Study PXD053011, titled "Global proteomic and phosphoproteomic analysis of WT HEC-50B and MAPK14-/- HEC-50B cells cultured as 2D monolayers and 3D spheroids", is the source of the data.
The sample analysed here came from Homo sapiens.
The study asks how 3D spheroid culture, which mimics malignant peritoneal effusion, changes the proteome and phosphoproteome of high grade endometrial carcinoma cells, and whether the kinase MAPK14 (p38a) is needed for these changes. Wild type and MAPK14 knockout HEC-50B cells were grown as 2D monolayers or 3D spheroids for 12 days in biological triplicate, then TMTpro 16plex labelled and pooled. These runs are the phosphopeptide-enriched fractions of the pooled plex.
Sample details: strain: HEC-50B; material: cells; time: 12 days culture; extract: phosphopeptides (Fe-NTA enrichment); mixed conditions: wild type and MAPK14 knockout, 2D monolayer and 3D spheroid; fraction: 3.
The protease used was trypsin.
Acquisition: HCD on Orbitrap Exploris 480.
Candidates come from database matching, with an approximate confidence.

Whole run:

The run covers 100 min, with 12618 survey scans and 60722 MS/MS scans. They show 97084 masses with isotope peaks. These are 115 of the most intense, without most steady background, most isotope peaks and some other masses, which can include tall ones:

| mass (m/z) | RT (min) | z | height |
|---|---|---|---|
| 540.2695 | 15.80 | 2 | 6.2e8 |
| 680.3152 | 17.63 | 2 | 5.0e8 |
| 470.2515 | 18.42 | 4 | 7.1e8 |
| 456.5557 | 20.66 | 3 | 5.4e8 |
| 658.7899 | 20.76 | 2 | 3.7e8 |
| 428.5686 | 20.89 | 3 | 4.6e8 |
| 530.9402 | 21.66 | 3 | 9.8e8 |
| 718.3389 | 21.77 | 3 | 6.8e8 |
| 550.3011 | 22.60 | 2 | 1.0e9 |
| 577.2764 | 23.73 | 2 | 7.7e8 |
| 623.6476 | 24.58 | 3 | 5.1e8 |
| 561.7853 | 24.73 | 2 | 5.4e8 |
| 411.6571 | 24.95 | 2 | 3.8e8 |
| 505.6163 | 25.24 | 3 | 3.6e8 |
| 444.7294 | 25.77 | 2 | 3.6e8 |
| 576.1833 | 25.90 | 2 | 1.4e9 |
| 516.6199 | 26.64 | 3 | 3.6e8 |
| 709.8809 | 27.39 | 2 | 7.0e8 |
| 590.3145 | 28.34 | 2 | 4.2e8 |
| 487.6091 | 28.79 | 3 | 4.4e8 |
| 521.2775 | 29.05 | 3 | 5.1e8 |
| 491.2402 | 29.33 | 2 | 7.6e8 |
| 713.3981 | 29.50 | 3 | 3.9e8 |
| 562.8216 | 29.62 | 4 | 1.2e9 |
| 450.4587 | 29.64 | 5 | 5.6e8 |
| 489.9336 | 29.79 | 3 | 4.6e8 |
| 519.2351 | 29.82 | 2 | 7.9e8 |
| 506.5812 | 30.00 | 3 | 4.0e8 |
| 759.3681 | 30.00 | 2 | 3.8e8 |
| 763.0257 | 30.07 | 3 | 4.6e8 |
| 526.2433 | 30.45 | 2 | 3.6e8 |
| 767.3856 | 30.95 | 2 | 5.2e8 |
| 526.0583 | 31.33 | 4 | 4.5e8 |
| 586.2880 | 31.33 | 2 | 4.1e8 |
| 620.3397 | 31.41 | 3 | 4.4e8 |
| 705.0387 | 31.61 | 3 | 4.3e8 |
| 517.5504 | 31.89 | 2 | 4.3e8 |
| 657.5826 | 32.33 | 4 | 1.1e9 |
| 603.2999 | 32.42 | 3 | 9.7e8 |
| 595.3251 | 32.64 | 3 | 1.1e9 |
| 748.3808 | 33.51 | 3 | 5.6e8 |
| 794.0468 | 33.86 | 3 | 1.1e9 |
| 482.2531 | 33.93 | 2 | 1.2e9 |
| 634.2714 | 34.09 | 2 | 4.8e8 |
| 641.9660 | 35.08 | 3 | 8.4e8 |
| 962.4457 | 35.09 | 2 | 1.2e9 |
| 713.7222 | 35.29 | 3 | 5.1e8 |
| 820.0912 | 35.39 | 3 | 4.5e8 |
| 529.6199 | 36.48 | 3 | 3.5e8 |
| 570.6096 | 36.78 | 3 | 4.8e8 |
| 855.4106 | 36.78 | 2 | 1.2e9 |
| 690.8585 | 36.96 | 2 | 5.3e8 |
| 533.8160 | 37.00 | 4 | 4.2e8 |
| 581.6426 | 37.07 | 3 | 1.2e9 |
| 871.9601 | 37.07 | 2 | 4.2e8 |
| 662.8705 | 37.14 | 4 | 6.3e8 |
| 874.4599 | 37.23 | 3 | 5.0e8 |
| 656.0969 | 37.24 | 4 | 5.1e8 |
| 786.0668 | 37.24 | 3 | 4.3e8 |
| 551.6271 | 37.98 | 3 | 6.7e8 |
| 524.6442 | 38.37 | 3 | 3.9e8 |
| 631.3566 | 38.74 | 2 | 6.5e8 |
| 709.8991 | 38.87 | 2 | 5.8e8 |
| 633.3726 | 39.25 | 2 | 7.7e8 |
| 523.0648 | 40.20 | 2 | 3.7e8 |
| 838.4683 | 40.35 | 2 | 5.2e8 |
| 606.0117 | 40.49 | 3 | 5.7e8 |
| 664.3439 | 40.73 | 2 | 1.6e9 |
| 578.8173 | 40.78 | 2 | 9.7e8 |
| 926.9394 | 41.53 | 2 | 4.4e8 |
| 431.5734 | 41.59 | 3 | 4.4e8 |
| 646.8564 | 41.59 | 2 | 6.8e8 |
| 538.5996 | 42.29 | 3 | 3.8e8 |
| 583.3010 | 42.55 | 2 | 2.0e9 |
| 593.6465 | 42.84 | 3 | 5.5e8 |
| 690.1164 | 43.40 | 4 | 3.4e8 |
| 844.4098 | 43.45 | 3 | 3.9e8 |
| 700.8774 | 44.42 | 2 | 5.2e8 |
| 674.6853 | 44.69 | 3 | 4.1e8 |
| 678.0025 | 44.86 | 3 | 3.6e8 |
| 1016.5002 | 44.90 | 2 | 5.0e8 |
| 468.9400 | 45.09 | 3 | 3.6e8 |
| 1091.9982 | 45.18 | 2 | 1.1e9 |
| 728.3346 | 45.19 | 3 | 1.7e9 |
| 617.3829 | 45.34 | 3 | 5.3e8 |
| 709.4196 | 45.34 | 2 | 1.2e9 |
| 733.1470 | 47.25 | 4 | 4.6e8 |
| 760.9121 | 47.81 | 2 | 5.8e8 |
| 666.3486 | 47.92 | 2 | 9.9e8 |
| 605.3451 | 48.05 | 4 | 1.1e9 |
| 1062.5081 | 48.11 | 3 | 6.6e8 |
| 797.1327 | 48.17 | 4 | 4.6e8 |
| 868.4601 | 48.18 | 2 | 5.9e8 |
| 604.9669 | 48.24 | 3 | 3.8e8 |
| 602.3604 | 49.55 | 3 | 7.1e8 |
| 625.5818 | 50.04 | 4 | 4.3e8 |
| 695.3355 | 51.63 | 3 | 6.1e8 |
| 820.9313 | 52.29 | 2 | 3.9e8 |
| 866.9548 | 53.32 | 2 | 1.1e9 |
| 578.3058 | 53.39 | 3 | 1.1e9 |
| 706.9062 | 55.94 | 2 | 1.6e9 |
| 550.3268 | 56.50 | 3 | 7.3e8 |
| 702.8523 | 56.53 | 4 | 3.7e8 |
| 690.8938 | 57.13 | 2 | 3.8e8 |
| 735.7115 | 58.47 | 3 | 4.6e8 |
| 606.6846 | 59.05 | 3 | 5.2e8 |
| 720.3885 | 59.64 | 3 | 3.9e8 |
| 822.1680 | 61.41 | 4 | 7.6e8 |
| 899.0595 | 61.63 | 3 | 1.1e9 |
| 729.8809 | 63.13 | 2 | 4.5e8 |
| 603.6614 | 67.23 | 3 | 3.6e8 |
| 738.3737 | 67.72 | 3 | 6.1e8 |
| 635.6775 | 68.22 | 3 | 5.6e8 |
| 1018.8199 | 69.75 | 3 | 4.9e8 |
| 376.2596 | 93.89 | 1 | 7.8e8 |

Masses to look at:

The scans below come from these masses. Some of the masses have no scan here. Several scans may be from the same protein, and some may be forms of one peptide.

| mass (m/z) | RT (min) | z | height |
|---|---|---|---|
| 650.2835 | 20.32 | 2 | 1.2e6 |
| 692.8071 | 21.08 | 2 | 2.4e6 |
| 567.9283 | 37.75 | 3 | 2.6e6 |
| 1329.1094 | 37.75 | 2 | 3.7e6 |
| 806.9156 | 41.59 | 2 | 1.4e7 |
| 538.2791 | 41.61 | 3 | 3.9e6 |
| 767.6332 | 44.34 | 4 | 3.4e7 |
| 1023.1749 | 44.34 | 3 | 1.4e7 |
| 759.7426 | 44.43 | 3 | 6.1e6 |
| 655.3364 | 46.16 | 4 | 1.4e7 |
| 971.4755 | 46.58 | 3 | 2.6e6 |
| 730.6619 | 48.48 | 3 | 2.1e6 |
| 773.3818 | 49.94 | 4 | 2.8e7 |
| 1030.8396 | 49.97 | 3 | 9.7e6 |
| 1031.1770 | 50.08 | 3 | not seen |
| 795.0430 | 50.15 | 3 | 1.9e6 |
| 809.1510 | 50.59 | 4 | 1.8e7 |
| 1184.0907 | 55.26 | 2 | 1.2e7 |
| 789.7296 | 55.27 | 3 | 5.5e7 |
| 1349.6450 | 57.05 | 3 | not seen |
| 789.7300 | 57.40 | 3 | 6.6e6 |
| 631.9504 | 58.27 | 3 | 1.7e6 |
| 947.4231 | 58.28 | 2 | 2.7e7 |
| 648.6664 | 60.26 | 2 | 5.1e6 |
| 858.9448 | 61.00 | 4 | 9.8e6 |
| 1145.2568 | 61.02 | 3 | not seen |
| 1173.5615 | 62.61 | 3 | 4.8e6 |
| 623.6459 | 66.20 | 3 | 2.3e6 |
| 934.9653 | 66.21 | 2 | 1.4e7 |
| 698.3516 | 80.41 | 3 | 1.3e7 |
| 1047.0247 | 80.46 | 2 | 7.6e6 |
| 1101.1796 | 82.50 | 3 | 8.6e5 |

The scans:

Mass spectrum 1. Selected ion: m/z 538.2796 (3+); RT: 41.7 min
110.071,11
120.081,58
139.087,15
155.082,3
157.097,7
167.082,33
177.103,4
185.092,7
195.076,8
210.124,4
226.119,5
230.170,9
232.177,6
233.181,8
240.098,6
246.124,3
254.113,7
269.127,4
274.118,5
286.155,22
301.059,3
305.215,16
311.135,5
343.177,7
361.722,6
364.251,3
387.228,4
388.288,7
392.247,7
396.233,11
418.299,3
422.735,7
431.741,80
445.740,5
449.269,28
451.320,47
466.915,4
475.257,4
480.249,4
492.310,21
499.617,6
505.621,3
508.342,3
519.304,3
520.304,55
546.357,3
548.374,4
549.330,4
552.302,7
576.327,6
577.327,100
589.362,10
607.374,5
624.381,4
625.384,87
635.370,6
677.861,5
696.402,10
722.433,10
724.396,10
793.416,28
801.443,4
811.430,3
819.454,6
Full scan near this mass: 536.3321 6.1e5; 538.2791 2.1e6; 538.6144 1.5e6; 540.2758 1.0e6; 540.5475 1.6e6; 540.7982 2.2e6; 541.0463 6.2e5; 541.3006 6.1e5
Proposed sequence: [TMTpro]-SGAGFS[Phospho]PSSK[TMTpro]
Conf.: 0.99
Alternatives: none found
Protein: 182 kDa tankyrase-1-binding protein (TNKS1BP1, Q9C0C2)
Annotation:
- 451.320: y1
- 625.384: y3
- 722.433: y4
- 361.722: y4++
- 392.247: b1
- 449.269: b2
- 520.304: b3
- 577.327: b4
- 724.396: b5
- 607.374: y3-H2O
- 396.233: y5-H3PO4++
- 793.416: b6-H3PO4
- 364.251: a1
- 492.310: a3
- 549.330: a4
- 696.402: a5
- 505.621: parent-H3PO4+++
- 157.097: int PS-CO
- 167.082: int PS-H2O
- 185.092: int PS
- 120.081: imm F
- 305.215: tag ion

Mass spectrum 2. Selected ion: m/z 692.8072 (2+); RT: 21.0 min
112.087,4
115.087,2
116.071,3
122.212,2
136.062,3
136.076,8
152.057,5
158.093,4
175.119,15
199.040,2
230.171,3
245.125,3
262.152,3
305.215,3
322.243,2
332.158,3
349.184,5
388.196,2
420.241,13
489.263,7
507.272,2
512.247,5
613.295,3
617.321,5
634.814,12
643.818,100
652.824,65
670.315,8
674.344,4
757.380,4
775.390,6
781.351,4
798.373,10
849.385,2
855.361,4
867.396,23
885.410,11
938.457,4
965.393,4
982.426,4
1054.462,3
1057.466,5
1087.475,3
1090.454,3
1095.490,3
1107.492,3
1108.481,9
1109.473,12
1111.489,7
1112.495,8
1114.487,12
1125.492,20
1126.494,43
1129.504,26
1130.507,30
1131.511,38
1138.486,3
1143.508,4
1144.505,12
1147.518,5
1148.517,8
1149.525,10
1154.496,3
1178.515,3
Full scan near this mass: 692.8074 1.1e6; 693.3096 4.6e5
Proposed sequence: [TMTpro]-DS[Phospho]QGTYSSR
Conf.: 0.99
Alternatives: none found
Protein: 182 kDa tankyrase-1-binding protein (TNKS1BP1, Q9C0C2)
Annotation:
- 175.119: y1
- 262.152: y2
- 349.184: y3
- 512.247: y4
- 613.295: y5
- 670.315: y6
- 798.373: y7
- 420.241: b1
- 158.093: y1-NH3
- 245.125: y2-NH3
- 332.158: y3-NH3
- 781.351: y7-NH3
- 867.396: y8-H3PO4
- 489.263: b2-H3PO4
- 617.321: b3-H3PO4
- 674.344: b4-H3PO4
- 775.390: b5-H3PO4
- 855.361: b5-H2O
- 938.457: b6-H3PO4
- 643.818: parent-H3PO4++
- 112.087: imm R-NH3
- 136.076: imm Y
- 305.215: tag ion

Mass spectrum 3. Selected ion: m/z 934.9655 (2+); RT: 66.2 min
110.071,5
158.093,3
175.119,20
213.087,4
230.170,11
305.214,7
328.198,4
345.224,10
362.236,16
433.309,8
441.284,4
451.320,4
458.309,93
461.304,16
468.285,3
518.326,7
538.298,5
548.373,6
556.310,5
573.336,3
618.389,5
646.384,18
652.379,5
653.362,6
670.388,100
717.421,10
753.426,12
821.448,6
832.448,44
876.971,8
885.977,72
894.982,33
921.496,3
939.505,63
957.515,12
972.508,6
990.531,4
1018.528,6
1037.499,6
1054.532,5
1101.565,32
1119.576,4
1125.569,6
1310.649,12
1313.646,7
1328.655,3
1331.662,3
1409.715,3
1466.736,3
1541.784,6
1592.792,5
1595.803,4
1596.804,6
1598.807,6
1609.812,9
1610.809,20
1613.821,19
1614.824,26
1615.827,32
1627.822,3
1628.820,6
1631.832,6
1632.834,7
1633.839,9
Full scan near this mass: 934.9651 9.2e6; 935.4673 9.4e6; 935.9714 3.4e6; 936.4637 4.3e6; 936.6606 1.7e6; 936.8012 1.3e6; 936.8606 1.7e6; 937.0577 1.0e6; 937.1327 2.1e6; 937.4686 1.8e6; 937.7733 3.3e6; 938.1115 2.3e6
Proposed sequence: [TMTpro]-GVGQADWT[Phospho]PDLGLR
Conf.: 0.99
Alternatives: none found
Protein: 182 kDa tankyrase-1-binding protein (TNKS1BP1, Q9C0C2)
Annotation:
- 175.119: y1
- 345.224: y3
- 458.309: y4
- 573.336: y5
- 670.388: y6
- 362.236: b1
- 461.304: b2
- 518.326: b3
- 646.384: b4
- 717.421: b5
- 832.448: b6
- 1018.528: b7
- 158.093: y1-NH3
- 328.198: y3-NH3
- 441.284: y4-NH3
- 556.310: y5-NH3
- 652.379: y6-H2O
- 653.362: y6-NH3
- 753.426: y7-H3PO4
- 939.505: y8-H3PO4
- 1054.532: y9-H3PO4
- 1125.569: y10-H3PO4
- 1310.649: y12-H3PO4
- 1409.715: y13-H3PO4
- 1101.565: b8-H3PO4
- 1313.646: b10-H3PO4
- 433.309: a2
- 618.389: a4
- 990.531: a7
- 885.977: parent-H3PO4++
- 213.087: int PD
- 305.214: tag ion

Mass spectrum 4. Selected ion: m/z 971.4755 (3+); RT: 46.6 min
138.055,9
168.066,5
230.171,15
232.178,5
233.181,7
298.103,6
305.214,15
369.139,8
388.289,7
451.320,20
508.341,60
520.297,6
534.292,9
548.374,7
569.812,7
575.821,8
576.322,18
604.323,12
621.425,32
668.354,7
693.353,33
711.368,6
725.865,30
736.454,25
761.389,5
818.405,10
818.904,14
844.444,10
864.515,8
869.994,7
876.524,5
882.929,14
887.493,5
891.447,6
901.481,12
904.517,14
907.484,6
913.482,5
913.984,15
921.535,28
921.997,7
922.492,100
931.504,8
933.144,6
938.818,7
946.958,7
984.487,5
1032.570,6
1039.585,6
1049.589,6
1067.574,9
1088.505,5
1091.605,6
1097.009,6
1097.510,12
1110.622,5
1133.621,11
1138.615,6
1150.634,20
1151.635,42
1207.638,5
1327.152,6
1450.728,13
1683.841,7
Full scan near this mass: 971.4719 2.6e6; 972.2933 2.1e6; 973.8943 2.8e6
Proposed sequence: [TMTpro]-RDSLGAYAS[Phospho]QDANEQGQDLGK[TMTpro] selected as M+1
Conf.: 0.99
Alternatives: none found
Protein: 182 kDa tankyrase-1-binding protein (TNKS1BP1, Q9C0C2)
Annotation:
- 451.320: y1
- 508.341: y2
- 621.425: y3
- 736.454: y4
- 864.515: y5
- 921.535: y6
- 1049.589: y7
- 904.517: b6
- 1067.574: b7
- 534.292: b7++
- 1138.615: b8
- 569.812: b8++
- 1032.570: y7-NH3
- 887.493: b6-NH3
- 1207.638: b9-H3PO4
- 604.323: b9-H3PO4++
- 668.354: b10-H3PO4++
- 1450.728: b11-H3PO4
- 725.865: b11-H3PO4++
- 761.389: b12-H3PO4++
- 818.405: b13-H3PO4++
- 882.929: b14-H3PO4++
- 946.958: b15-H3PO4++
- 1097.009: b18-H3PO4++
- 876.524: a6
- 1039.585: a7
- 1110.622: a8
- 305.214: tag ion
- 818.904: b13-H3PO4++ 13C
- 1097.510: b18-H3PO4++ 13C

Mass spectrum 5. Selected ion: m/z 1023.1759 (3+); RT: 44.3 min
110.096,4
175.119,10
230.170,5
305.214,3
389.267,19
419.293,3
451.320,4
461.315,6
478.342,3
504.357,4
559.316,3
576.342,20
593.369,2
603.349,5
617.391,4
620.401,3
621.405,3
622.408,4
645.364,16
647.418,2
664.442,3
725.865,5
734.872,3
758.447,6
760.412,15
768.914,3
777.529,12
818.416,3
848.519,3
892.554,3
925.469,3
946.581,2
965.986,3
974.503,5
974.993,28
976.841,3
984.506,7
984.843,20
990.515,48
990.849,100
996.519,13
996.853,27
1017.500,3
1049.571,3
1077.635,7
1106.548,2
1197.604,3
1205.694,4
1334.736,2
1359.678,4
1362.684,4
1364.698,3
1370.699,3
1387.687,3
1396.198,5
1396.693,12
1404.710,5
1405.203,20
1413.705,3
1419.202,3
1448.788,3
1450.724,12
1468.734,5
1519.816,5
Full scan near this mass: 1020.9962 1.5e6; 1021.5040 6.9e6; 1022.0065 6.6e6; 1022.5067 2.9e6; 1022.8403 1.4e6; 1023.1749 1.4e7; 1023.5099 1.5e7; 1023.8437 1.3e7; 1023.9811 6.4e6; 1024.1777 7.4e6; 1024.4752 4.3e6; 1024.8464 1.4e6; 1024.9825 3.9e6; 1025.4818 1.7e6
Proposed sequence: [TMTpro]-RDS[Phospho]LGAYASQDANEQGQDLGK[TMTpro]R
Conf.: 0.99
Alternatives: none found
Protein: 182 kDa tankyrase-1-binding protein (TNKS1BP1, Q9C0C2)
Annotation:
- 175.119: y1
- 664.442: y3
- 777.529: y4
- 389.267: y4++
- 892.554: y5
- 1077.635: y7
- 1205.694: y8
- 603.349: y8++
- 1334.736: y9
- 1448.788: y10
- 1519.816: y11
- 760.412: y11++
- 925.469: y14++
- 1106.548: y18++
- 461.315: b1
- 576.342: b2
- 647.418: y3-NH3
- 1197.604: y20-H3PO4++
- 559.316: b2-NH3
- 645.364: b3-H3PO4
- 758.447: b4-H3PO4
- 1049.571: b7-H3PO4
- 1450.724: b11-H3PO4
- 725.865: b11-H3PO4++
- 990.515: parent-H3PO4+++
- 1017.500: parent-NH3+++
- 305.214: tag ion
- 990.849: parent-H3PO4+++ 13C

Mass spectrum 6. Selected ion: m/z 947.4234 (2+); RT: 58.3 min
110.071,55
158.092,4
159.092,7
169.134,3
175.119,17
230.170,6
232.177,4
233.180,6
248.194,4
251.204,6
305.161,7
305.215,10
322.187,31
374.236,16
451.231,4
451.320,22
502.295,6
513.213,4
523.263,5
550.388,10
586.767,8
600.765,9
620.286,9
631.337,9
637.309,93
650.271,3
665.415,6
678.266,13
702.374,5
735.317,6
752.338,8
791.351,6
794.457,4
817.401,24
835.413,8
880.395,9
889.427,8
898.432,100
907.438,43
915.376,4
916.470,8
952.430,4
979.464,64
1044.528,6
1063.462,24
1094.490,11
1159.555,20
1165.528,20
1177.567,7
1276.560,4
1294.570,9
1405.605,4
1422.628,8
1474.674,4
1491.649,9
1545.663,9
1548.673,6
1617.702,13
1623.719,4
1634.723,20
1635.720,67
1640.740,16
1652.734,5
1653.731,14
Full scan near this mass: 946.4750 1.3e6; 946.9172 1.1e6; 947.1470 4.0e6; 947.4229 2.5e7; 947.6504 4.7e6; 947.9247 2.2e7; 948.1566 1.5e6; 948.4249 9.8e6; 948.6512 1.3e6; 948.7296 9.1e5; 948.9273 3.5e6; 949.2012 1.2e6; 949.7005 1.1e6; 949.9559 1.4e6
Proposed sequence: [TMTpro]-S[Phospho]QEADVQDWEFR
Conf.: 0.99
Alternatives: none found
Protein: 182 kDa tankyrase-1-binding protein (TNKS1BP1, Q9C0C2)
Annotation:
- 175.119: y1
- 322.187: y2
- 451.231: y3
- 637.309: y4
- 752.338: y5
- 880.395: y6
- 979.464: y7
- 1094.490: y8
- 1165.528: y9
- 1294.570: y10
- 1422.628: y11
- 915.376: b5
- 158.092: y1-NH3
- 305.161: y2-NH3
- 620.286: y4-NH3
- 735.317: y5-NH3
- 1276.560: y10-H2O
- 1405.605: y11-NH3
- 502.295: b2-H3PO4
- 631.337: b3-H3PO4
- 702.374: b4-H3PO4
- 817.401: b5-H3PO4
- 916.470: b6-H3PO4
- 1044.528: b7-H3PO4
- 1159.555: b8-H3PO4
- 1474.674: b10-H3PO4
- 898.432: parent-H3PO4++
- 159.092: imm W
- 305.215: tag ion

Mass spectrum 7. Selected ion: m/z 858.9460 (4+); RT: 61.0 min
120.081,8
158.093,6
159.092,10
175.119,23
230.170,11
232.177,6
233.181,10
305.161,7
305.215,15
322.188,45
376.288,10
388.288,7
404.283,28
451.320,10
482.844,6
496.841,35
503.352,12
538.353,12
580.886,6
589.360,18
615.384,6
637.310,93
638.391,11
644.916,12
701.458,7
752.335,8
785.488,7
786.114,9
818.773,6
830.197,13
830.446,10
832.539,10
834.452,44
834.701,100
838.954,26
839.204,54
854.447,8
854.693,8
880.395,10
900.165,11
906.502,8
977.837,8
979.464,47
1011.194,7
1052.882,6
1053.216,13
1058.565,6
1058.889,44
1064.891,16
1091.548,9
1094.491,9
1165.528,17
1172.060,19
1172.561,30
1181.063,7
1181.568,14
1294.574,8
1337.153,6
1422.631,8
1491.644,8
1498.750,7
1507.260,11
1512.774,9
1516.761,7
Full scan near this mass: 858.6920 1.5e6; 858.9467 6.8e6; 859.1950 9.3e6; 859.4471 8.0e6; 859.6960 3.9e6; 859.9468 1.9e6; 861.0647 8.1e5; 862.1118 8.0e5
Against scan 6, the neutral mass is about 1538.92 Da heavier. The peaks in common include scan 6's y4, y5, y6, y7, y8, y9, y10 and y11.
Proposed sequence: [TMTpro]-VVGK[TMTpro]PAQLGTQRS[Phospho]QEADVQDWEFR
Conf.: 0.85
Alternatives: [TMTpro]-VVGK[TMTpro]PAQLGT[Phospho]QRSQEADVQDWEFR, probability 0.15
The peaks do not settle the modification site.
Protein: 182 kDa tankyrase-1-binding protein (TNKS1BP1, Q9C0C2)
Annotation (top candidate):
- 175.119: y1
- 322.188: y2
- 637.310: y4
- 752.335: y5
- 880.395: y6
- 979.464: y7
- 1094.491: y8
- 1165.528: y9
- 1294.574: y10
- 1422.631: y11
- 404.283: b1
- 503.352: b2
- 496.841: b4++
- 580.886: b6++
- 644.916: b7++
- 701.458: b8++
- 615.384: b12+++
- 818.773: b17+++
- 158.093: y1-NH3
- 305.161: y2-NH3
- 1491.644: y12-H3PO4
- 1172.060: y20-H3PO4++
- 376.288: a1
- 834.452: parent-H3PO4++++
- 854.447: parent-H2O++++
- 854.693: parent-NH3++++
- 120.081: imm F
- 159.092: imm W
- 305.215: tag ion
- 834.701: parent-H3PO4++++ 13C
- 1172.561: y20-H3PO4++ 13C

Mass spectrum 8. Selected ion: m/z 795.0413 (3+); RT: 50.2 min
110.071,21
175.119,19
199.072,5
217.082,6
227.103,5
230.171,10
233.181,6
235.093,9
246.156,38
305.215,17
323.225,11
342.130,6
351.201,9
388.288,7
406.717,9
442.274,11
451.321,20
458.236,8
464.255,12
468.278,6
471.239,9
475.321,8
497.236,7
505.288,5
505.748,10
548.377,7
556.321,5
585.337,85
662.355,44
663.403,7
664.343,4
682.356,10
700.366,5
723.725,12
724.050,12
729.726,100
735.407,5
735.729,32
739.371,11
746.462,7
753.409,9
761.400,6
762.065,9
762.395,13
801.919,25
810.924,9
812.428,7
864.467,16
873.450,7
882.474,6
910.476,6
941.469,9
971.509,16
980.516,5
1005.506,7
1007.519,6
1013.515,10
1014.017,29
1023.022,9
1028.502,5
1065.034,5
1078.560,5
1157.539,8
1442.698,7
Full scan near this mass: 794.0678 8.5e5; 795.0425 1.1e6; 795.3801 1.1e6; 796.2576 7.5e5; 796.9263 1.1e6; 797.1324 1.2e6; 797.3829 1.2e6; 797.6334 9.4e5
Proposed sequence: [TMTpro]-HNGS[Phospho]LS[Phospho]PGLEARDPLEAR
Conf.: 0.99
Alternatives: none found
Protein: 182 kDa tankyrase-1-binding protein (TNKS1BP1, Q9C0C2)
Annotation:
- 175.119: y1
- 246.156: y2
- 585.337: y5
- 700.366: y6
- 464.255: y8++
- 662.355: y12++
- 442.274: b1
- 556.321: b2
- 910.476: y8-NH3
- 753.409: y14-H3PO4++
- 682.356: b4-H3PO4
- 110.071: imm H
- 305.215: tag ion

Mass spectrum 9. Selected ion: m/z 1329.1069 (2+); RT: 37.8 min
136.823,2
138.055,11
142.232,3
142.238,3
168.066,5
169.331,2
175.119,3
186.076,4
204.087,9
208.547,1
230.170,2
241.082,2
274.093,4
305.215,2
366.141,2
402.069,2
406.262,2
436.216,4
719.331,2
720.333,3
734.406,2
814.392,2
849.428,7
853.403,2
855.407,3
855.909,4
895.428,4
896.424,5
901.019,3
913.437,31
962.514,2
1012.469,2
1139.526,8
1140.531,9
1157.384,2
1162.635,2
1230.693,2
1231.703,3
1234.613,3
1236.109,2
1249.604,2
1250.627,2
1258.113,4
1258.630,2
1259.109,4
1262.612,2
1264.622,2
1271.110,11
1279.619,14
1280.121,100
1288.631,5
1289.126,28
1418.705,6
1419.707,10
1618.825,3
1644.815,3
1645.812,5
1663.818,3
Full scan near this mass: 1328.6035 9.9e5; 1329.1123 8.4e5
Proposed sequence: [TMTpro]-TEAQDLC[Carbamidomethyl]RAS[Phospho]PEPPGPESSSR selected as M+2
Conf.: 0.90
Alternatives: none found
Protein: 182 kDa tankyrase-1-binding protein (TNKS1BP1, Q9C0C2)
Annotation:
- 175.119: y1
- 436.216: y4
- 719.331: y7
- 913.437: y9
- 1139.526: y11
- 406.262: b1
- 734.406: b4
- 849.428: b5
- 962.514: b6
- 895.428: y9-H2O
- 1418.705: b10-H3PO4
- 1644.815: b12-H3PO4
- 305.215: tag ion
- 720.333: y7 13C
- 896.424: y9-H2O 13C
- 1140.531: y11 13C
- 1419.707: b10-H3PO4 13C
- 1645.812: b12-H3PO4 13C

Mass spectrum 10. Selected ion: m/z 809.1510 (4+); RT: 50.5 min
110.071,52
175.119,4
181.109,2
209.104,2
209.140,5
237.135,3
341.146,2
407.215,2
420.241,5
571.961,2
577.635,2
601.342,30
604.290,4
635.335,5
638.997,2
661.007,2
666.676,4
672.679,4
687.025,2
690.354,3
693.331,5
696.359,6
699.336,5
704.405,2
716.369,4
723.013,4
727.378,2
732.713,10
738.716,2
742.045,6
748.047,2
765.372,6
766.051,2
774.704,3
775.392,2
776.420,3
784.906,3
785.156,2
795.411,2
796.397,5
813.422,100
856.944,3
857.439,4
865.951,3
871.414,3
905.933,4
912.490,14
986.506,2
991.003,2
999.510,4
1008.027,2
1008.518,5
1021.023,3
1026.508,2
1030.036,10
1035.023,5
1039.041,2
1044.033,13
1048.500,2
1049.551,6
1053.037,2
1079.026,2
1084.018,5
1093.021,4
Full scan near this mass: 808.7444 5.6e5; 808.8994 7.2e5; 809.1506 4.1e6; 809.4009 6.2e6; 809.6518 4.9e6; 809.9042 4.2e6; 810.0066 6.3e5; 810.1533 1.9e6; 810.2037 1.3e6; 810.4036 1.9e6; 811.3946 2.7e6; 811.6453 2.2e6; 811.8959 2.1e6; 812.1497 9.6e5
Proposed sequence: [TMTpro]-DAGRPGERGS[Phospho]GGLFSPSTAHVPDGALGQR
Conf.: 0.75
Alternatives: [TMTpro]-DAGRPGERGSGGLFS[Phospho]PSTAHVPDGALGQR, probability 0.15
The peaks do not settle the modification site.
Protein: 182 kDa tankyrase-1-binding protein (TNKS1BP1, Q9C0C2)
Annotation (top candidate):
- 175.119: y1
- 601.342: y6
- 716.369: y7
- 813.422: y8
- 407.215: y8++
- 912.490: y9
- 1049.551: y10
- 420.241: b1
- 704.405: b4
- 871.414: b14++
- 1093.021: b19++
- 774.704: b20+++
- 699.336: y7-NH3
- 795.411: y8-H2O
- 796.397: y8-NH3
- 635.335: b10-H3PO4++
- 865.951: b15-H3PO4++
- 905.933: b15-H2O++
- 1008.518: b18-H3PO4++
- 1048.500: b18-H2O++
- 1044.033: b19-H3PO4++
- 1084.018: b19-H2O++
- 181.109: int AH-CO
- 209.104: int AH
- 209.140: int HV-CO
- 237.135: int HV
- 341.146: int PDGA
- 110.071: imm H

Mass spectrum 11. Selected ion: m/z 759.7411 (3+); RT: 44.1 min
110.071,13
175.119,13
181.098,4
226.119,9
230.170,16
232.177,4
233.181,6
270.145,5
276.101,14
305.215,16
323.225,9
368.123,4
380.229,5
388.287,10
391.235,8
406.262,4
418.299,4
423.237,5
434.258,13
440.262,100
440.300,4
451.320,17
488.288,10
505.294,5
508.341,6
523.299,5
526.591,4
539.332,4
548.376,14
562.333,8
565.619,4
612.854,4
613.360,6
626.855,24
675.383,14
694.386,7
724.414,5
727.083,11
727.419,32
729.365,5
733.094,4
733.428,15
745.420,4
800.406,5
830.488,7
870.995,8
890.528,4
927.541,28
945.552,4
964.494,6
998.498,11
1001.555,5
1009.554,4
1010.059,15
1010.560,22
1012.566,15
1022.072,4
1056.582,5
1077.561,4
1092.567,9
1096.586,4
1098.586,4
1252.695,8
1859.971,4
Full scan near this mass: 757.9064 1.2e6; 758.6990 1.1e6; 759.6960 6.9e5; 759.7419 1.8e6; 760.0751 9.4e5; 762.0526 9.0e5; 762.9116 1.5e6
Proposed sequence: [TMTpro]-EAGK[TMTpro]EEPPPLT[Phospho]PPAR
Conf.: 0.99
Alternatives: none found
Protein: 182 kDa tankyrase-1-binding protein (TNKS1BP1, Q9C0C2)
Annotation:
- 175.119: y1
- 440.262: y4
- 434.258: b1
- 505.294: b2
- 562.333: b5++
- 1252.695: b6
- 626.855: b6++
- 675.383: b7++
- 423.237: y4-NH3
- 523.299: y5-H3PO4
- 733.428: y7-H3PO4
- 830.488: y8-H3PO4
- 927.541: y9-H3PO4
- 1056.582: y10-H3PO4
- 406.262: a1
- 727.083: parent-H3PO4+++
- 305.215: tag ion

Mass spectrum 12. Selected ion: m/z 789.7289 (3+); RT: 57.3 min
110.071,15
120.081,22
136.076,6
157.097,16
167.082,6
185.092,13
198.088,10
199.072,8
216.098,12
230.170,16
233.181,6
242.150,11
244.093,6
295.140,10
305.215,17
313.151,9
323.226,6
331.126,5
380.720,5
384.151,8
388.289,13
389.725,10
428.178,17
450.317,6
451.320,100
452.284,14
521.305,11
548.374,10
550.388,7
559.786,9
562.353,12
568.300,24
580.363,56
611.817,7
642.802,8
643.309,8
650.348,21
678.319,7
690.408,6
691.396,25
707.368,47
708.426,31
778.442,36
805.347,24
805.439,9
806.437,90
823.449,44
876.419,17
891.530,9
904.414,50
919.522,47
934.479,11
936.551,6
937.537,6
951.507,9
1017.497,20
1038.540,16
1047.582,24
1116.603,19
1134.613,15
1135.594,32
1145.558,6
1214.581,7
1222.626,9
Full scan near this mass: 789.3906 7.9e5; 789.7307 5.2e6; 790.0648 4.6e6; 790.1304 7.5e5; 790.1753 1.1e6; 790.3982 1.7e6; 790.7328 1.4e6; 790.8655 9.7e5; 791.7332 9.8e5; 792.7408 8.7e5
Proposed sequence: [TMTpro]-FS[Phospho]EGVLQSPSQDQEK[TMTpro]
Conf.: 0.99
Alternatives: none found
Protein: 182 kDa tankyrase-1-binding protein (TNKS1BP1, Q9C0C2)
Annotation:
- 451.320: y1
- 580.363: y2
- 708.426: y3
- 823.449: y4
- 951.507: y5
- 1038.540: y6
- 1135.594: y7
- 568.300: y7++
- 1222.626: y8
- 611.817: y8++
- 452.284: b1
- 805.347: b4
- 904.414: b5
- 1017.497: b6
- 1145.558: b7
- 562.353: y2-H2O
- 690.408: y3-H2O
- 691.396: y3-NH3
- 805.439: y4-H2O
- 934.479: y5-NH3
- 559.786: y7-NH3++
- 521.305: b2-H3PO4
- 650.348: b3-H3PO4
- 707.368: b4-H3PO4
- 806.437: b5-H3PO4
- 919.522: b6-H3PO4
- 1047.582: b7-H3PO4
- 1134.613: b8-H3PO4
- 1214.581: b8-H2O
- 876.419: a5
- 157.097: int GV
- 167.082: int SP-H2O
- 185.092: int SP
- 198.088: int QS-H2O
- 216.098: int QS
- 242.150: int LQ
- 244.093: int QD
- 295.140: int QSP-H2O
- 313.151: int QSP
- 331.126: int SQD
- 428.178: int PSQD
- 120.081: imm F
- 305.215: tag ion

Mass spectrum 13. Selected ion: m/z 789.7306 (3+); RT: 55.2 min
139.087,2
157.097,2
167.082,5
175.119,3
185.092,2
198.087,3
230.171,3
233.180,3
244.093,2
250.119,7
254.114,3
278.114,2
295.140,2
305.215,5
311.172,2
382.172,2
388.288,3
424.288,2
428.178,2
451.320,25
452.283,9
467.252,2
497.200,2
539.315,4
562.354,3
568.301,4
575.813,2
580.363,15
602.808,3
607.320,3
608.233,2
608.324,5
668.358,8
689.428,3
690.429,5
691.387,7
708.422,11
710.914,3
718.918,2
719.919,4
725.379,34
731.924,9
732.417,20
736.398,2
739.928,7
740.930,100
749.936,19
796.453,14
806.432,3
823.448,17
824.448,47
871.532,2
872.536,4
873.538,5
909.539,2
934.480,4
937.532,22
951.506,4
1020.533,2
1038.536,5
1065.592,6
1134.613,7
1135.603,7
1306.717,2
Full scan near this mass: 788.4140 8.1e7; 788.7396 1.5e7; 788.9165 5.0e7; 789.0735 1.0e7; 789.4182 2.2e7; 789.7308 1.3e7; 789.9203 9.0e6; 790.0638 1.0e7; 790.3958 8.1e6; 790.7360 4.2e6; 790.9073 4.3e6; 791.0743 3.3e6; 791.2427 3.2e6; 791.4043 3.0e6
Same precursor as scan 12, but 2 min earlier. A modification may sit on another residue here, which would move the fragments between the two sites. Recurring here: scan 12's b1, y1, y2, y3, y4, y5, y6 and y7++.
Proposed sequence: [TMTpro]-FSEGVLQS[Phospho]PSQDQEK[TMTpro]
Conf.: 0.99
Alternatives: none found
Protein: 182 kDa tankyrase-1-binding protein (TNKS1BP1, Q9C0C2)
Annotation:
- 451.320: y1
- 580.363: y2
- 708.422: y3
- 823.448: y4
- 951.506: y5
- 1038.536: y6
- 568.301: y7++
- 452.283: b1
- 539.315: b2
- 668.358: b3
- 725.379: b4
- 824.448: b5
- 937.532: b6
- 1065.592: b7
- 562.354: y2-H2O
- 934.480: y5-NH3
- 467.252: y5-H2O++
- 1020.533: y6-H2O
- 602.808: y8-H3PO4++
- 806.432: b5-H2O
- 1134.613: b8-H3PO4
- 424.288: a1
- 796.453: a5
- 909.539: a6
- 157.097: int GV
- 167.082: int PS-H2O
- 185.092: int PS
- 244.093: int QD
- 428.178: int PSQD
- 305.215: tag ion

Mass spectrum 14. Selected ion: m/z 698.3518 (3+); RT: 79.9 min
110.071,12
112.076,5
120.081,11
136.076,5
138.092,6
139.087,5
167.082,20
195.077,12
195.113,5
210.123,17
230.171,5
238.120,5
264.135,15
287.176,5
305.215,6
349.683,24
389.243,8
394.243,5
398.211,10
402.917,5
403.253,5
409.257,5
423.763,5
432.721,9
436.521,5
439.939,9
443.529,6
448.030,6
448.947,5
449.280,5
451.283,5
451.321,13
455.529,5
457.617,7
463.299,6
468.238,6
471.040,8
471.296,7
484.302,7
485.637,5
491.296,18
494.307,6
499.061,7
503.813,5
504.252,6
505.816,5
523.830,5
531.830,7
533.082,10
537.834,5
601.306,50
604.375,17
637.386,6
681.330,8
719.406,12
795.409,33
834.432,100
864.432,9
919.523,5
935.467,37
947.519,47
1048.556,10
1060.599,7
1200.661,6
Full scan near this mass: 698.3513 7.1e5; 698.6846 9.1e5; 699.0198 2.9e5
Proposed sequence: [TMTpro]-WLDDLLAS[Phospho]PPPSGGGAR
Conf.: 0.99
Alternatives: none found
Protein: 182 kDa tankyrase-1-binding protein (TNKS1BP1, Q9C0C2)
Annotation:
- 504.252: y6
- 601.306: y7
- 349.683: y8++
- 795.409: y9
- 398.211: y9++
- 491.296: b1
- 604.375: b2
- 719.406: b3
- 834.432: b4
- 947.519: b5
- 1060.599: b6
- 681.330: y8-NH3
- 864.432: y10-H3PO4
- 432.721: y10-H3PO4++
- 935.467: y11-H3PO4
- 468.238: y11-H3PO4++
- 1048.556: y12-H3PO4
- 1200.661: b8-H3PO4
- 463.299: a1
- 919.523: a5
- 195.113: int PP
- 305.215: tag ion

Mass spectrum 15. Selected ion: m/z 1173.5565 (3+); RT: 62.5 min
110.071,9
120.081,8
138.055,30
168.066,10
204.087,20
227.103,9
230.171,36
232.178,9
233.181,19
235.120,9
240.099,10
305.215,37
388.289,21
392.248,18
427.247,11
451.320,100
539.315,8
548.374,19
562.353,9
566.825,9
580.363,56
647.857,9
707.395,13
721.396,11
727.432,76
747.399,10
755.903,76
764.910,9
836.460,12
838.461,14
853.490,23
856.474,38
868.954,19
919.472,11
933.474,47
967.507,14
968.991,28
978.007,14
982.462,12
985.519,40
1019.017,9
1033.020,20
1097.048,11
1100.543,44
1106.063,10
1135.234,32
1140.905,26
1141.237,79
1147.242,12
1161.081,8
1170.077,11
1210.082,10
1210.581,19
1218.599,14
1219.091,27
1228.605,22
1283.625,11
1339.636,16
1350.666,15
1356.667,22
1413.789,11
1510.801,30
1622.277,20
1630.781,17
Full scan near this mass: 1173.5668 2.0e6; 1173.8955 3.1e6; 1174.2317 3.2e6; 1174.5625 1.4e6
Proposed sequence: [TMTpro]-SFGTRPLSSGFS[Phospho]PEEAQQQDEEFEK[TMTpro]
Conf.: 0.98
Alternatives: none found
Protein: 182 kDa tankyrase-1-binding protein (TNKS1BP1, Q9C0C2)
Annotation:
- 451.320: y1
- 580.363: y2
- 727.432: y3
- 856.474: y4
- 985.519: y5
- 1100.543: y6
- 1228.605: y7
- 1356.667: y8
- 392.248: b1
- 539.315: b2
- 853.490: b5
- 427.247: b5++
- 647.857: b10++
- 721.396: b11++
- 982.462: b15++
- 562.353: y2-H2O
- 838.461: y4-H2O
- 967.507: y5-H2O
- 1339.636: y8-NH3
- 836.460: b5-NH3
- 566.825: b8-H2O++
- 1510.801: b12-H3PO4
- 755.903: b12-H3PO4++
- 868.954: b14-H3PO4++
- 933.474: b15-H3PO4++
- 968.991: b16-H3PO4++
- 1033.020: b17-H3PO4++
- 1097.048: b18-H3PO4++
- 1161.081: b19-H3PO4++
- 1218.599: b20-H3PO4++
- 1140.905: parent-H3PO4+++
- 227.103: int PE
- 120.081: imm F
- 305.215: tag ion
- 1141.237: parent-H3PO4+++ 13C
- 1219.091: b20-H3PO4++ 13C

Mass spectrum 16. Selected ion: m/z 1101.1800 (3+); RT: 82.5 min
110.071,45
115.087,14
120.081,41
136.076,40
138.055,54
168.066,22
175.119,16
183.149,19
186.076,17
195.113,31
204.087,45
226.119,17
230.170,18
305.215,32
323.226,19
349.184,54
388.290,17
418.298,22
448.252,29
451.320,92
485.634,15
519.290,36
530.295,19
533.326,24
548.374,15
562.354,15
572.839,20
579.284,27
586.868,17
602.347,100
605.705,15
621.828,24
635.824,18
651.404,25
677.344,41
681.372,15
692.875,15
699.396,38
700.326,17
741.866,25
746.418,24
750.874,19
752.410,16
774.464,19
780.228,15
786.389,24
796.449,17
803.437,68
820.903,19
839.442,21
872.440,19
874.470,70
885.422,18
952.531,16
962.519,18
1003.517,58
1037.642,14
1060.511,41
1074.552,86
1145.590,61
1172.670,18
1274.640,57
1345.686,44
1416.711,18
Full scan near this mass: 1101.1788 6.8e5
Proposed sequence: [TMTpro]-LDS[Phospho]PPPS[Phospho]PITEASEAAEAAEAGNLAVSSR
Conf.: 0.99
Alternatives: none found
Protein: 182 kDa tankyrase-1-binding protein (TNKS1BP1, Q9C0C2)
Annotation:
- 175.119: y1
- 349.184: y3
- 448.252: y4
- 519.290: y5
- 746.418: y7
- 803.437: y8
- 874.470: y9
- 1003.517: y10
- 1074.552: y11
- 1145.590: y12
- 1274.640: y13
- 1345.686: y14
- 1416.711: y15
- 418.298: b1
- 533.326: b2
- 700.326: b3
- 602.347: b3-H3PO4
- 699.396: b4-H3PO4
- 796.449: b5-H3PO4
- 1060.511: b7-H3PO4
- 195.113: int PP
- 305.215: tag ion

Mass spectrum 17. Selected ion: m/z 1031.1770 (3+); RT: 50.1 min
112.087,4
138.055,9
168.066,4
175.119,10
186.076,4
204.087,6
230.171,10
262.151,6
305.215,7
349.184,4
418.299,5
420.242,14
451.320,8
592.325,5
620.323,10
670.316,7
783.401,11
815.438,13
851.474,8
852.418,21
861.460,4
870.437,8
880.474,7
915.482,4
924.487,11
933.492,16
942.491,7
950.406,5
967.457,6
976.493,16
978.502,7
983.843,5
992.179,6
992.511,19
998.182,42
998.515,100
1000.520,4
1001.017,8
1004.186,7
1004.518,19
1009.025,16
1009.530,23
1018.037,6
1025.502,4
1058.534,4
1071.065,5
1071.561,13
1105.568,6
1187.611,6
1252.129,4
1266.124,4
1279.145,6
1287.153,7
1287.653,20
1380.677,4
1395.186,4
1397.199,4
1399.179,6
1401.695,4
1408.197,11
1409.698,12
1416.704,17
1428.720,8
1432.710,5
Proposed sequence: [TMTpro]-DAELQDQEFGK[TMTpro]RDS[Phospho]LGTYSSR selected as M+1
Conf.: 0.99
Alternatives: none found
Protein: 182 kDa tankyrase-1-binding protein (TNKS1BP1, Q9C0C2)
Annotation:
- 175.119: y1
- 262.151: y2
- 349.184: y3
- 670.316: y6
- 783.401: y7
- 950.406: y8
- 420.242: b1
- 620.323: b3
- 861.460: b5
- 976.493: b6
- 1380.677: b9
- 1071.065: b13++
- 852.418: y8-H3PO4
- 967.457: y9-H3PO4
- 880.474: y13-H3PO4++
- 1009.025: y15-H3PO4++
- 1287.153: y20-H3PO4++
- 1105.568: b14-H3PO4++
- 1409.698: b20-H3PO4++
- 592.325: a3
- 998.182: parent-H3PO4+++
- 112.087: imm R-NH3
- 305.215: tag ion
- 998.515: parent-H3PO4+++ 13C
- 1009.530: y15-H3PO4++ 13C
- 1071.561: b13++ 13C
- 1287.653: y20-H3PO4++ 13C

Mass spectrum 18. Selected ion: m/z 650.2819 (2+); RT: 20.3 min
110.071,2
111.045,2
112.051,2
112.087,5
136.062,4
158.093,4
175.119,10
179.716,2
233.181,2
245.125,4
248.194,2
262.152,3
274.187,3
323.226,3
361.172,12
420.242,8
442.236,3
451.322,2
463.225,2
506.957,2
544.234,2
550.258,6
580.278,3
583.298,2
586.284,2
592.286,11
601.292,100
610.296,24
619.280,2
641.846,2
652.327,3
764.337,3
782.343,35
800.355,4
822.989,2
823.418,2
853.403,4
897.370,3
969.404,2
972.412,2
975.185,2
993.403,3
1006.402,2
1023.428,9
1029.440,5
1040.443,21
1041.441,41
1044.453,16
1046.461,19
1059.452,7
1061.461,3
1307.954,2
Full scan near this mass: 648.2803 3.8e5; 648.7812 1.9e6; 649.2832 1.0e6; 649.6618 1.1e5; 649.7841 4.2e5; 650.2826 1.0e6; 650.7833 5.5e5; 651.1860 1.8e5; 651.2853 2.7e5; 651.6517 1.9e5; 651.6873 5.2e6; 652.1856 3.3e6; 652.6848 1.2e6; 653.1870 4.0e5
Proposed sequence: [TMTpro]-DYS[Phospho]SGGSSR
Conf.: 0.98
Alternatives: none found
Protein: 182 kDa tankyrase-1-binding protein (TNKS1BP1, Q9C0C2)
Annotation:
- 175.119: y1
- 262.152: y2
- 463.225: y5
- 550.258: y6
- 420.242: b1
- 583.298: b2
- 158.093: y1-NH3
- 245.125: y2-NH3
- 619.280: y7-H3PO4
- 782.343: y8-H3PO4
- 652.327: b3-H3PO4
- 853.403: b6-H3PO4
- 601.292: parent-H3PO4++
- 112.087: imm R-NH3

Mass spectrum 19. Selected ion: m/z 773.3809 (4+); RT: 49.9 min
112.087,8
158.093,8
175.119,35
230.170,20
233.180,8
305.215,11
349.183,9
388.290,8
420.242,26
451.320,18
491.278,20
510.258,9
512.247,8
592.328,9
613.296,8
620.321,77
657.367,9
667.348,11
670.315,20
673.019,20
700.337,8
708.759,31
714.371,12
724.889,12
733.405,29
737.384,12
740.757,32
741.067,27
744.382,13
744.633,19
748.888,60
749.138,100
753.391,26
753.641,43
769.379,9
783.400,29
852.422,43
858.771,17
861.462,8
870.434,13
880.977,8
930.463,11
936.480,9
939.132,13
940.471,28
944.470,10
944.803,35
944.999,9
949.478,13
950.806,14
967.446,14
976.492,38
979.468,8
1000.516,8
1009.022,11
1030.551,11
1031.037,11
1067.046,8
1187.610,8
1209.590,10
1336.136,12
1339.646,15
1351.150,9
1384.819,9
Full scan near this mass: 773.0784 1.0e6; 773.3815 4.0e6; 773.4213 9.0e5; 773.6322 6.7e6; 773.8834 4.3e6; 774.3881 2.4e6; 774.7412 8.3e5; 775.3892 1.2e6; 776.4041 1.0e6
Proposed sequence: [TMTpro]-DAELQDQEFGK[TMTpro]RDS[Phospho]LGTYSSR
Conf.: 0.99
Alternatives: none found
Protein: 182 kDa tankyrase-1-binding protein (TNKS1BP1, Q9C0C2)
Annotation:
- 175.119: y1
- 349.183: y3
- 512.247: y4
- 613.296: y5
- 670.315: y6
- 783.400: y7
- 1336.136: y20++
- 420.242: b1
- 491.278: b2
- 620.321: b3
- 733.405: b4
- 861.462: b5
- 976.492: b6
- 714.371: b13+++
- 158.093: y1-NH3
- 852.422: y8-H3PO4
- 967.446: y9-H3PO4
- 944.999: y14-H3PO4++
- 1009.022: y15-H3PO4++
- 592.328: a3
- 748.888: parent-H3PO4++++
- 112.087: imm R-NH3
- 305.215: tag ion
- 749.138: parent-H3PO4++++ 13C

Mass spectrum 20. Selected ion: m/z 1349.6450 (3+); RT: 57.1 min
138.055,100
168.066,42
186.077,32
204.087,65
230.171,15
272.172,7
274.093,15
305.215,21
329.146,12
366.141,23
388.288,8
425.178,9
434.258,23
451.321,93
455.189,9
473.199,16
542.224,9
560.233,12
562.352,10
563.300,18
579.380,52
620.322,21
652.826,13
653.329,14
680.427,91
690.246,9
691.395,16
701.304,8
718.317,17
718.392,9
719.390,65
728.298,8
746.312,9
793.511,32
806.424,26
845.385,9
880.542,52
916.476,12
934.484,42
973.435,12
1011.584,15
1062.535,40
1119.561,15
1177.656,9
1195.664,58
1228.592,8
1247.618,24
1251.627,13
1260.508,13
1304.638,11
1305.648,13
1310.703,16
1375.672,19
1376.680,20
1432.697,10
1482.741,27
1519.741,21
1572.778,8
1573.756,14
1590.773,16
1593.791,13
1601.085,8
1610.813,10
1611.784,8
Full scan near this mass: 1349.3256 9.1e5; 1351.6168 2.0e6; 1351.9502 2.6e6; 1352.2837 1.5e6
Proposed sequence: [TMTpro]-EEGVSQQGQGAGSAPSGSGSSWVQ[Deamidated]GDDPSMSLTQK[TMTpro] selected as M+1
Conf.: 0.75
Alternatives: [TMTpro]-EEGVSQQGQGAGSAPSGSGSSWVQGDDPSMSLTQK[TMTpro] selected as M+2, probability 0.15
The 1 Da shift has two readings: isotope or deamidation.
Protein: 182 kDa tankyrase-1-binding protein (TNKS1BP1, Q9C0C2)
Annotation (top candidate):
- 451.321: y1
- 579.380: y2
- 680.427: y3
- 793.511: y4
- 880.542: y5
- 1011.584: y6
- 1195.664: y8
- 1310.703: y9
- 1482.741: y11
- 1611.784: y12
- 1228.592: y21++
- 434.258: b1
- 563.300: b2
- 620.322: b3
- 719.390: b4
- 806.424: b5
- 934.484: b6
- 1062.535: b7
- 1119.561: b8
- 1247.618: b9
- 1304.638: b10
- 1375.672: b11
- 1432.697: b12
- 1519.741: b13
- 1590.773: b14
- 562.352: y2-NH3
- 1177.656: y8-H2O
- 1593.791: y12-H2O
- 916.476: b6-H2O
- 1573.756: b14-NH3
- 691.395: a4
- 329.146: int PSGS
- 473.199: int PSGSGS
- 305.215: tag ion
- 1305.648: b10 13C
- 1376.680: b11 13C

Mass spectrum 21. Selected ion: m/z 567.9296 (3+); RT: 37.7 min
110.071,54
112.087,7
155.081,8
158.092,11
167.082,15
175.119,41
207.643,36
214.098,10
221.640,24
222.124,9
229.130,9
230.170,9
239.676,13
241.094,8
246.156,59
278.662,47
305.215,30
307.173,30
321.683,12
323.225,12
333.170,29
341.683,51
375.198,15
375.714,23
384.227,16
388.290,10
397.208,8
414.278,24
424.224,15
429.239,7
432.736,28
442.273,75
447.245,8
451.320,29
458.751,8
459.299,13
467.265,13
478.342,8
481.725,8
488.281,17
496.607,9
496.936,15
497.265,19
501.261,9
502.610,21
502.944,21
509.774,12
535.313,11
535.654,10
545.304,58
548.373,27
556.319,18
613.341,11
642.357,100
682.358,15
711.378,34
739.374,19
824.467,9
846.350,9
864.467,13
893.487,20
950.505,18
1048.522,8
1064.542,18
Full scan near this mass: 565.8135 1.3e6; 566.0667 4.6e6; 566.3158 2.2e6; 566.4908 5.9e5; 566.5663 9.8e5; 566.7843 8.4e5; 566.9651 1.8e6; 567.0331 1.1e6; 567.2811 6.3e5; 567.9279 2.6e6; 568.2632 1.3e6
Compared with scan 8, the neutral mass is about 681.34 Da lighter. Shared peaks include that scan's b1, b2, y1 and y2. Shifted by that mass, divided by the ion's charge: scan 8's y12++ to 321.683 (y6++ here).
Proposed sequence: [TMTpro]-HNGS[Phospho]LS[Phospho]PGLEAR
Conf.: 0.99
Alternatives: none found
Protein: 182 kDa tankyrase-1-binding protein (TNKS1BP1, Q9C0C2)
Annotation:
- 175.119: y1
- 246.156: y2
- 375.198: y3
- 488.281: y4
- 545.304: y5
- 642.357: y6
- 321.683: y6++
- 442.273: b1
- 221.640: b1++
- 556.319: b2
- 278.662: b2++
- 613.341: b3
- 307.173: b3++
- 158.092: y1-NH3
- 229.130: y2-NH3
- 711.378: y7-H3PO4
- 824.467: y8-H3PO4
- 682.358: b4-H3PO4
- 341.683: b4-H3PO4++
- 481.725: b6-H3PO4++
- 414.278: a1
- 155.081: int PG
- 397.208: int PGLE
- 110.071: imm H
- 112.087: imm R-NH3
- 305.215: tag ion

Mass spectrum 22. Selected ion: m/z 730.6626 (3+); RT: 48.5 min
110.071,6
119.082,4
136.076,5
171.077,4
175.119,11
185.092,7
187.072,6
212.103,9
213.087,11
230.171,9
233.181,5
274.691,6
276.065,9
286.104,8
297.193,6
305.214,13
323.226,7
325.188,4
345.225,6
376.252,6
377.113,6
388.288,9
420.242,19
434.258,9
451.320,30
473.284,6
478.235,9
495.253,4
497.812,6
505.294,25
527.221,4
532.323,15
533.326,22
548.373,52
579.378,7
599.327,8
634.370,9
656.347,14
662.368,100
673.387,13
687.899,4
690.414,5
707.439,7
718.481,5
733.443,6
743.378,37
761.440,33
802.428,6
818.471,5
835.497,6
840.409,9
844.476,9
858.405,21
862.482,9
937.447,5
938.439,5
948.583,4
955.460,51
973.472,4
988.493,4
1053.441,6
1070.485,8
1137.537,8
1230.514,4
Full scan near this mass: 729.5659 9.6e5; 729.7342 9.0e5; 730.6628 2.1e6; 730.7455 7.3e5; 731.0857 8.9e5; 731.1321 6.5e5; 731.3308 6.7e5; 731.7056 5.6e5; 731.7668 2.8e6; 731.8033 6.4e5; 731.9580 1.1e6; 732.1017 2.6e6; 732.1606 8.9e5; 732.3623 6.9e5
Proposed sequence: [TMTpro]-DLEVTC[Carbamidomethyl]DPDSGGS[Phospho]QGLR
Conf.: 0.98
Alternatives: none found
Protein: 182 kDa tankyrase-1-binding protein (TNKS1BP1, Q9C0C2)
Annotation:
- 175.119: y1
- 345.225: y3
- 473.284: y4
- 1053.441: y10
- 527.221: y10++
- 420.242: b1
- 533.326: b2
- 662.368: b3
- 761.440: b4
- 862.482: b5
- 1137.537: b7
- 599.327: y6-H3PO4
- 656.347: y7-H3PO4
- 743.378: y8-H3PO4
- 858.405: y9-H3PO4
- 955.460: y10-H3PO4
- 478.235: y10-H3PO4++
- 1070.485: y11-H3PO4
- 1230.514: y12-H3PO4
- 844.476: b5-H2O
- 634.370: a3
- 733.443: a4
- 185.092: int DP-CO
- 213.087: int DP
- 276.065: int C[Carbamidomethyl]D
- 377.113: int TC[Carbamidomethyl]D
- 305.214: tag ion

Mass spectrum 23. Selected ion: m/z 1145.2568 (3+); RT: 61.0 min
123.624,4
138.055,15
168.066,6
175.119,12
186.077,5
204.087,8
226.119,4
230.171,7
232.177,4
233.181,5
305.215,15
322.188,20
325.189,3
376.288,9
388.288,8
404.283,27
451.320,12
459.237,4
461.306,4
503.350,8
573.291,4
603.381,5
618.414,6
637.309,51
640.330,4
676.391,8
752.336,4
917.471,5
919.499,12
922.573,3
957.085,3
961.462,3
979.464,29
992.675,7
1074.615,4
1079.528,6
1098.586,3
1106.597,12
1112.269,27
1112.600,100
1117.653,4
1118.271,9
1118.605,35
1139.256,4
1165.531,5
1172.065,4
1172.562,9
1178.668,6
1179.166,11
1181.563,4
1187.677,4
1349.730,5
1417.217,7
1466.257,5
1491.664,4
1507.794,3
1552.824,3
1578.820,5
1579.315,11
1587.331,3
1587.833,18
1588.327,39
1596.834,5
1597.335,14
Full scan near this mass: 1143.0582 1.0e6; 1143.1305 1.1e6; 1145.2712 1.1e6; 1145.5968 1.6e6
Proposed sequence: [TMTpro]-VVGK[TMTpro]PAQLGTQRS[Phospho]QEADVQDWEFR selected as M+1
Conf.: 0.95
Alternatives: none found
Protein: 182 kDa tankyrase-1-binding protein (TNKS1BP1, Q9C0C2)
Annotation:
- 175.119: y1
- 322.188: y2
- 226.119: y3++
- 637.309: y4
- 752.336: y5
- 979.464: y7
- 1165.531: y9
- 404.283: b1
- 503.350: b2
- 992.675: b4
- 922.573: b12++
- 961.462: y7-H2O
- 1491.664: y12-H3PO4
- 1172.065: y20-H3PO4++
- 1466.257: y23-H3PO4++
- 957.085: b13-H3PO4++
- 1178.668: b17-H3PO4++
- 376.288: a1
- 1112.269: parent-H3PO4+++
- 1139.256: parent-NH3+++
- 305.215: tag ion
- 1112.600: parent-H3PO4+++ 13C
- 1172.562: y20-H3PO4++ 13C
- 1179.166: b17-H3PO4++ 13C

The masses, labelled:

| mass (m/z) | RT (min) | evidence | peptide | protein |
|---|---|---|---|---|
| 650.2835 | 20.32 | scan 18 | [TMTpro]-DYS[Phospho]SGGSSR | TNKS1BP1 |
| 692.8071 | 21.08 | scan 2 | [TMTpro]-DS[Phospho]QGTYSSR | TNKS1BP1 |
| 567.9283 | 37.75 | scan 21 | [TMTpro]-HNGS[Phospho]LS[Phospho]PGLEAR | TNKS1BP1 |
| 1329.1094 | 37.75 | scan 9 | [TMTpro]-TEAQDLC[Carbamidomethyl]RAS[Phospho]PEPPGPESSSR selected as M+2 | TNKS1BP1 |
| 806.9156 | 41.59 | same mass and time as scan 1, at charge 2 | [TMTpro]-SGAGFS[Phospho]PSSK[TMTpro] | TNKS1BP1 |
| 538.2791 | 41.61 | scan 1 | [TMTpro]-SGAGFS[Phospho]PSSK[TMTpro] | TNKS1BP1 |
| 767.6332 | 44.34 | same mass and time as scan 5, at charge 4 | [TMTpro]-RDS[Phospho]LGAYASQDANEQGQDLGK[TMTpro]R | TNKS1BP1 |
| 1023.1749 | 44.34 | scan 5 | [TMTpro]-RDS[Phospho]LGAYASQDANEQGQDLGK[TMTpro]R | TNKS1BP1 |
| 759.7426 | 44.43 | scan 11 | [TMTpro]-EAGK[TMTpro]EEPPPLT[Phospho]PPAR | TNKS1BP1 |
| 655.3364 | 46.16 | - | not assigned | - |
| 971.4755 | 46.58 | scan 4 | [TMTpro]-RDSLGAYAS[Phospho]QDANEQGQDLGK[TMTpro] selected as M+1 | TNKS1BP1 |
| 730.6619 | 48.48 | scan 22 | [TMTpro]-DLEVTC[Carbamidomethyl]DPDSGGS[Phospho]QGLR | TNKS1BP1 |
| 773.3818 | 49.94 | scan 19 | [TMTpro]-DAELQDQEFGK[TMTpro]RDS[Phospho]LGTYSSR | TNKS1BP1 |
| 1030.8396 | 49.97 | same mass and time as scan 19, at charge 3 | [TMTpro]-DAELQDQEFGK[TMTpro]RDS[Phospho]LGTYSSR | TNKS1BP1 |
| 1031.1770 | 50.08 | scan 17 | [TMTpro]-DAELQDQEFGK[TMTpro]RDS[Phospho]LGTYSSR selected as M+1 | TNKS1BP1 |
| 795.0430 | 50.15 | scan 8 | [TMTpro]-HNGS[Phospho]LS[Phospho]PGLEARDPLEAR | TNKS1BP1 |
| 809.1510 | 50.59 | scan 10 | [TMTpro]-DAGRPGERGS[Phospho]GGLFSPSTAHVPDGALGQR (site uncertain) | TNKS1BP1 |
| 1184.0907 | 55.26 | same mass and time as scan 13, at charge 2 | [TMTpro]-FSEGVLQS[Phospho]PSQDQEK[TMTpro] | TNKS1BP1 |
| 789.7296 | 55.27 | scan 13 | [TMTpro]-FSEGVLQS[Phospho]PSQDQEK[TMTpro] | TNKS1BP1 |
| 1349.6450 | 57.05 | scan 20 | [TMTpro]-EEGVSQQGQGAGSAPSGSGSSWVQ[Deamidated]GDDPSMSLTQK[TMTpro] selected as M+1 (uncertain) | TNKS1BP1 |
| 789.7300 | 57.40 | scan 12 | [TMTpro]-FS[Phospho]EGVLQSPSQDQEK[TMTpro] | TNKS1BP1 |
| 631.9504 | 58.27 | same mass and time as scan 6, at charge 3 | [TMTpro]-S[Phospho]QEADVQDWEFR | TNKS1BP1 |
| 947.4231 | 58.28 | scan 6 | [TMTpro]-S[Phospho]QEADVQDWEFR | TNKS1BP1 |
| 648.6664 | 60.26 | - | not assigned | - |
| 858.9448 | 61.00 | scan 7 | [TMTpro]-VVGK[TMTpro]PAQLGTQRS[Phospho]QEADVQDWEFR (site uncertain) | TNKS1BP1 |
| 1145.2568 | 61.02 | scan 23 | [TMTpro]-VVGK[TMTpro]PAQLGTQRS[Phospho]QEADVQDWEFR selected as M+1 | TNKS1BP1 |
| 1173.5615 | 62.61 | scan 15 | [TMTpro]-SFGTRPLSSGFS[Phospho]PEEAQQQDEEFEK[TMTpro] | TNKS1BP1 |
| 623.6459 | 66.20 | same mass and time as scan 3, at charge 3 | [TMTpro]-GVGQADWT[Phospho]PDLGLR | TNKS1BP1 |
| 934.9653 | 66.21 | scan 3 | [TMTpro]-GVGQADWT[Phospho]PDLGLR | TNKS1BP1 |
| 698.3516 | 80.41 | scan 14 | [TMTpro]-WLDDLLAS[Phospho]PPPSGGGAR | TNKS1BP1 |
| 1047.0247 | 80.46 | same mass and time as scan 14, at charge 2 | [TMTpro]-WLDDLLAS[Phospho]PPPSGGGAR | TNKS1BP1 |
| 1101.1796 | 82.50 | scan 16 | [TMTpro]-LDS[Phospho]PPPS[Phospho]PITEASEAAEAAEAGNLAVSSR | TNKS1BP1 |

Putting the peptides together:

- Scans 1, 2, 3, 4, 5, 6, 7, 8, 9, 10, 11, 12, 13, 14, 15, 16, 17, 18, 19, 20, 21, 22 and 23: 20 peptides of 182 kDa tankyrase-1-binding protein (TNKS1BP1, Q9C0C2). These scans cover residues 121-135, 428-442, 492-555, 663-700, 824-847, 850-879, 891-912, 960-968, 976-1000, 1015-1043, 1133-1142, 1275-1288, 1319-1335 and 1380-1397 of its 1729 residues.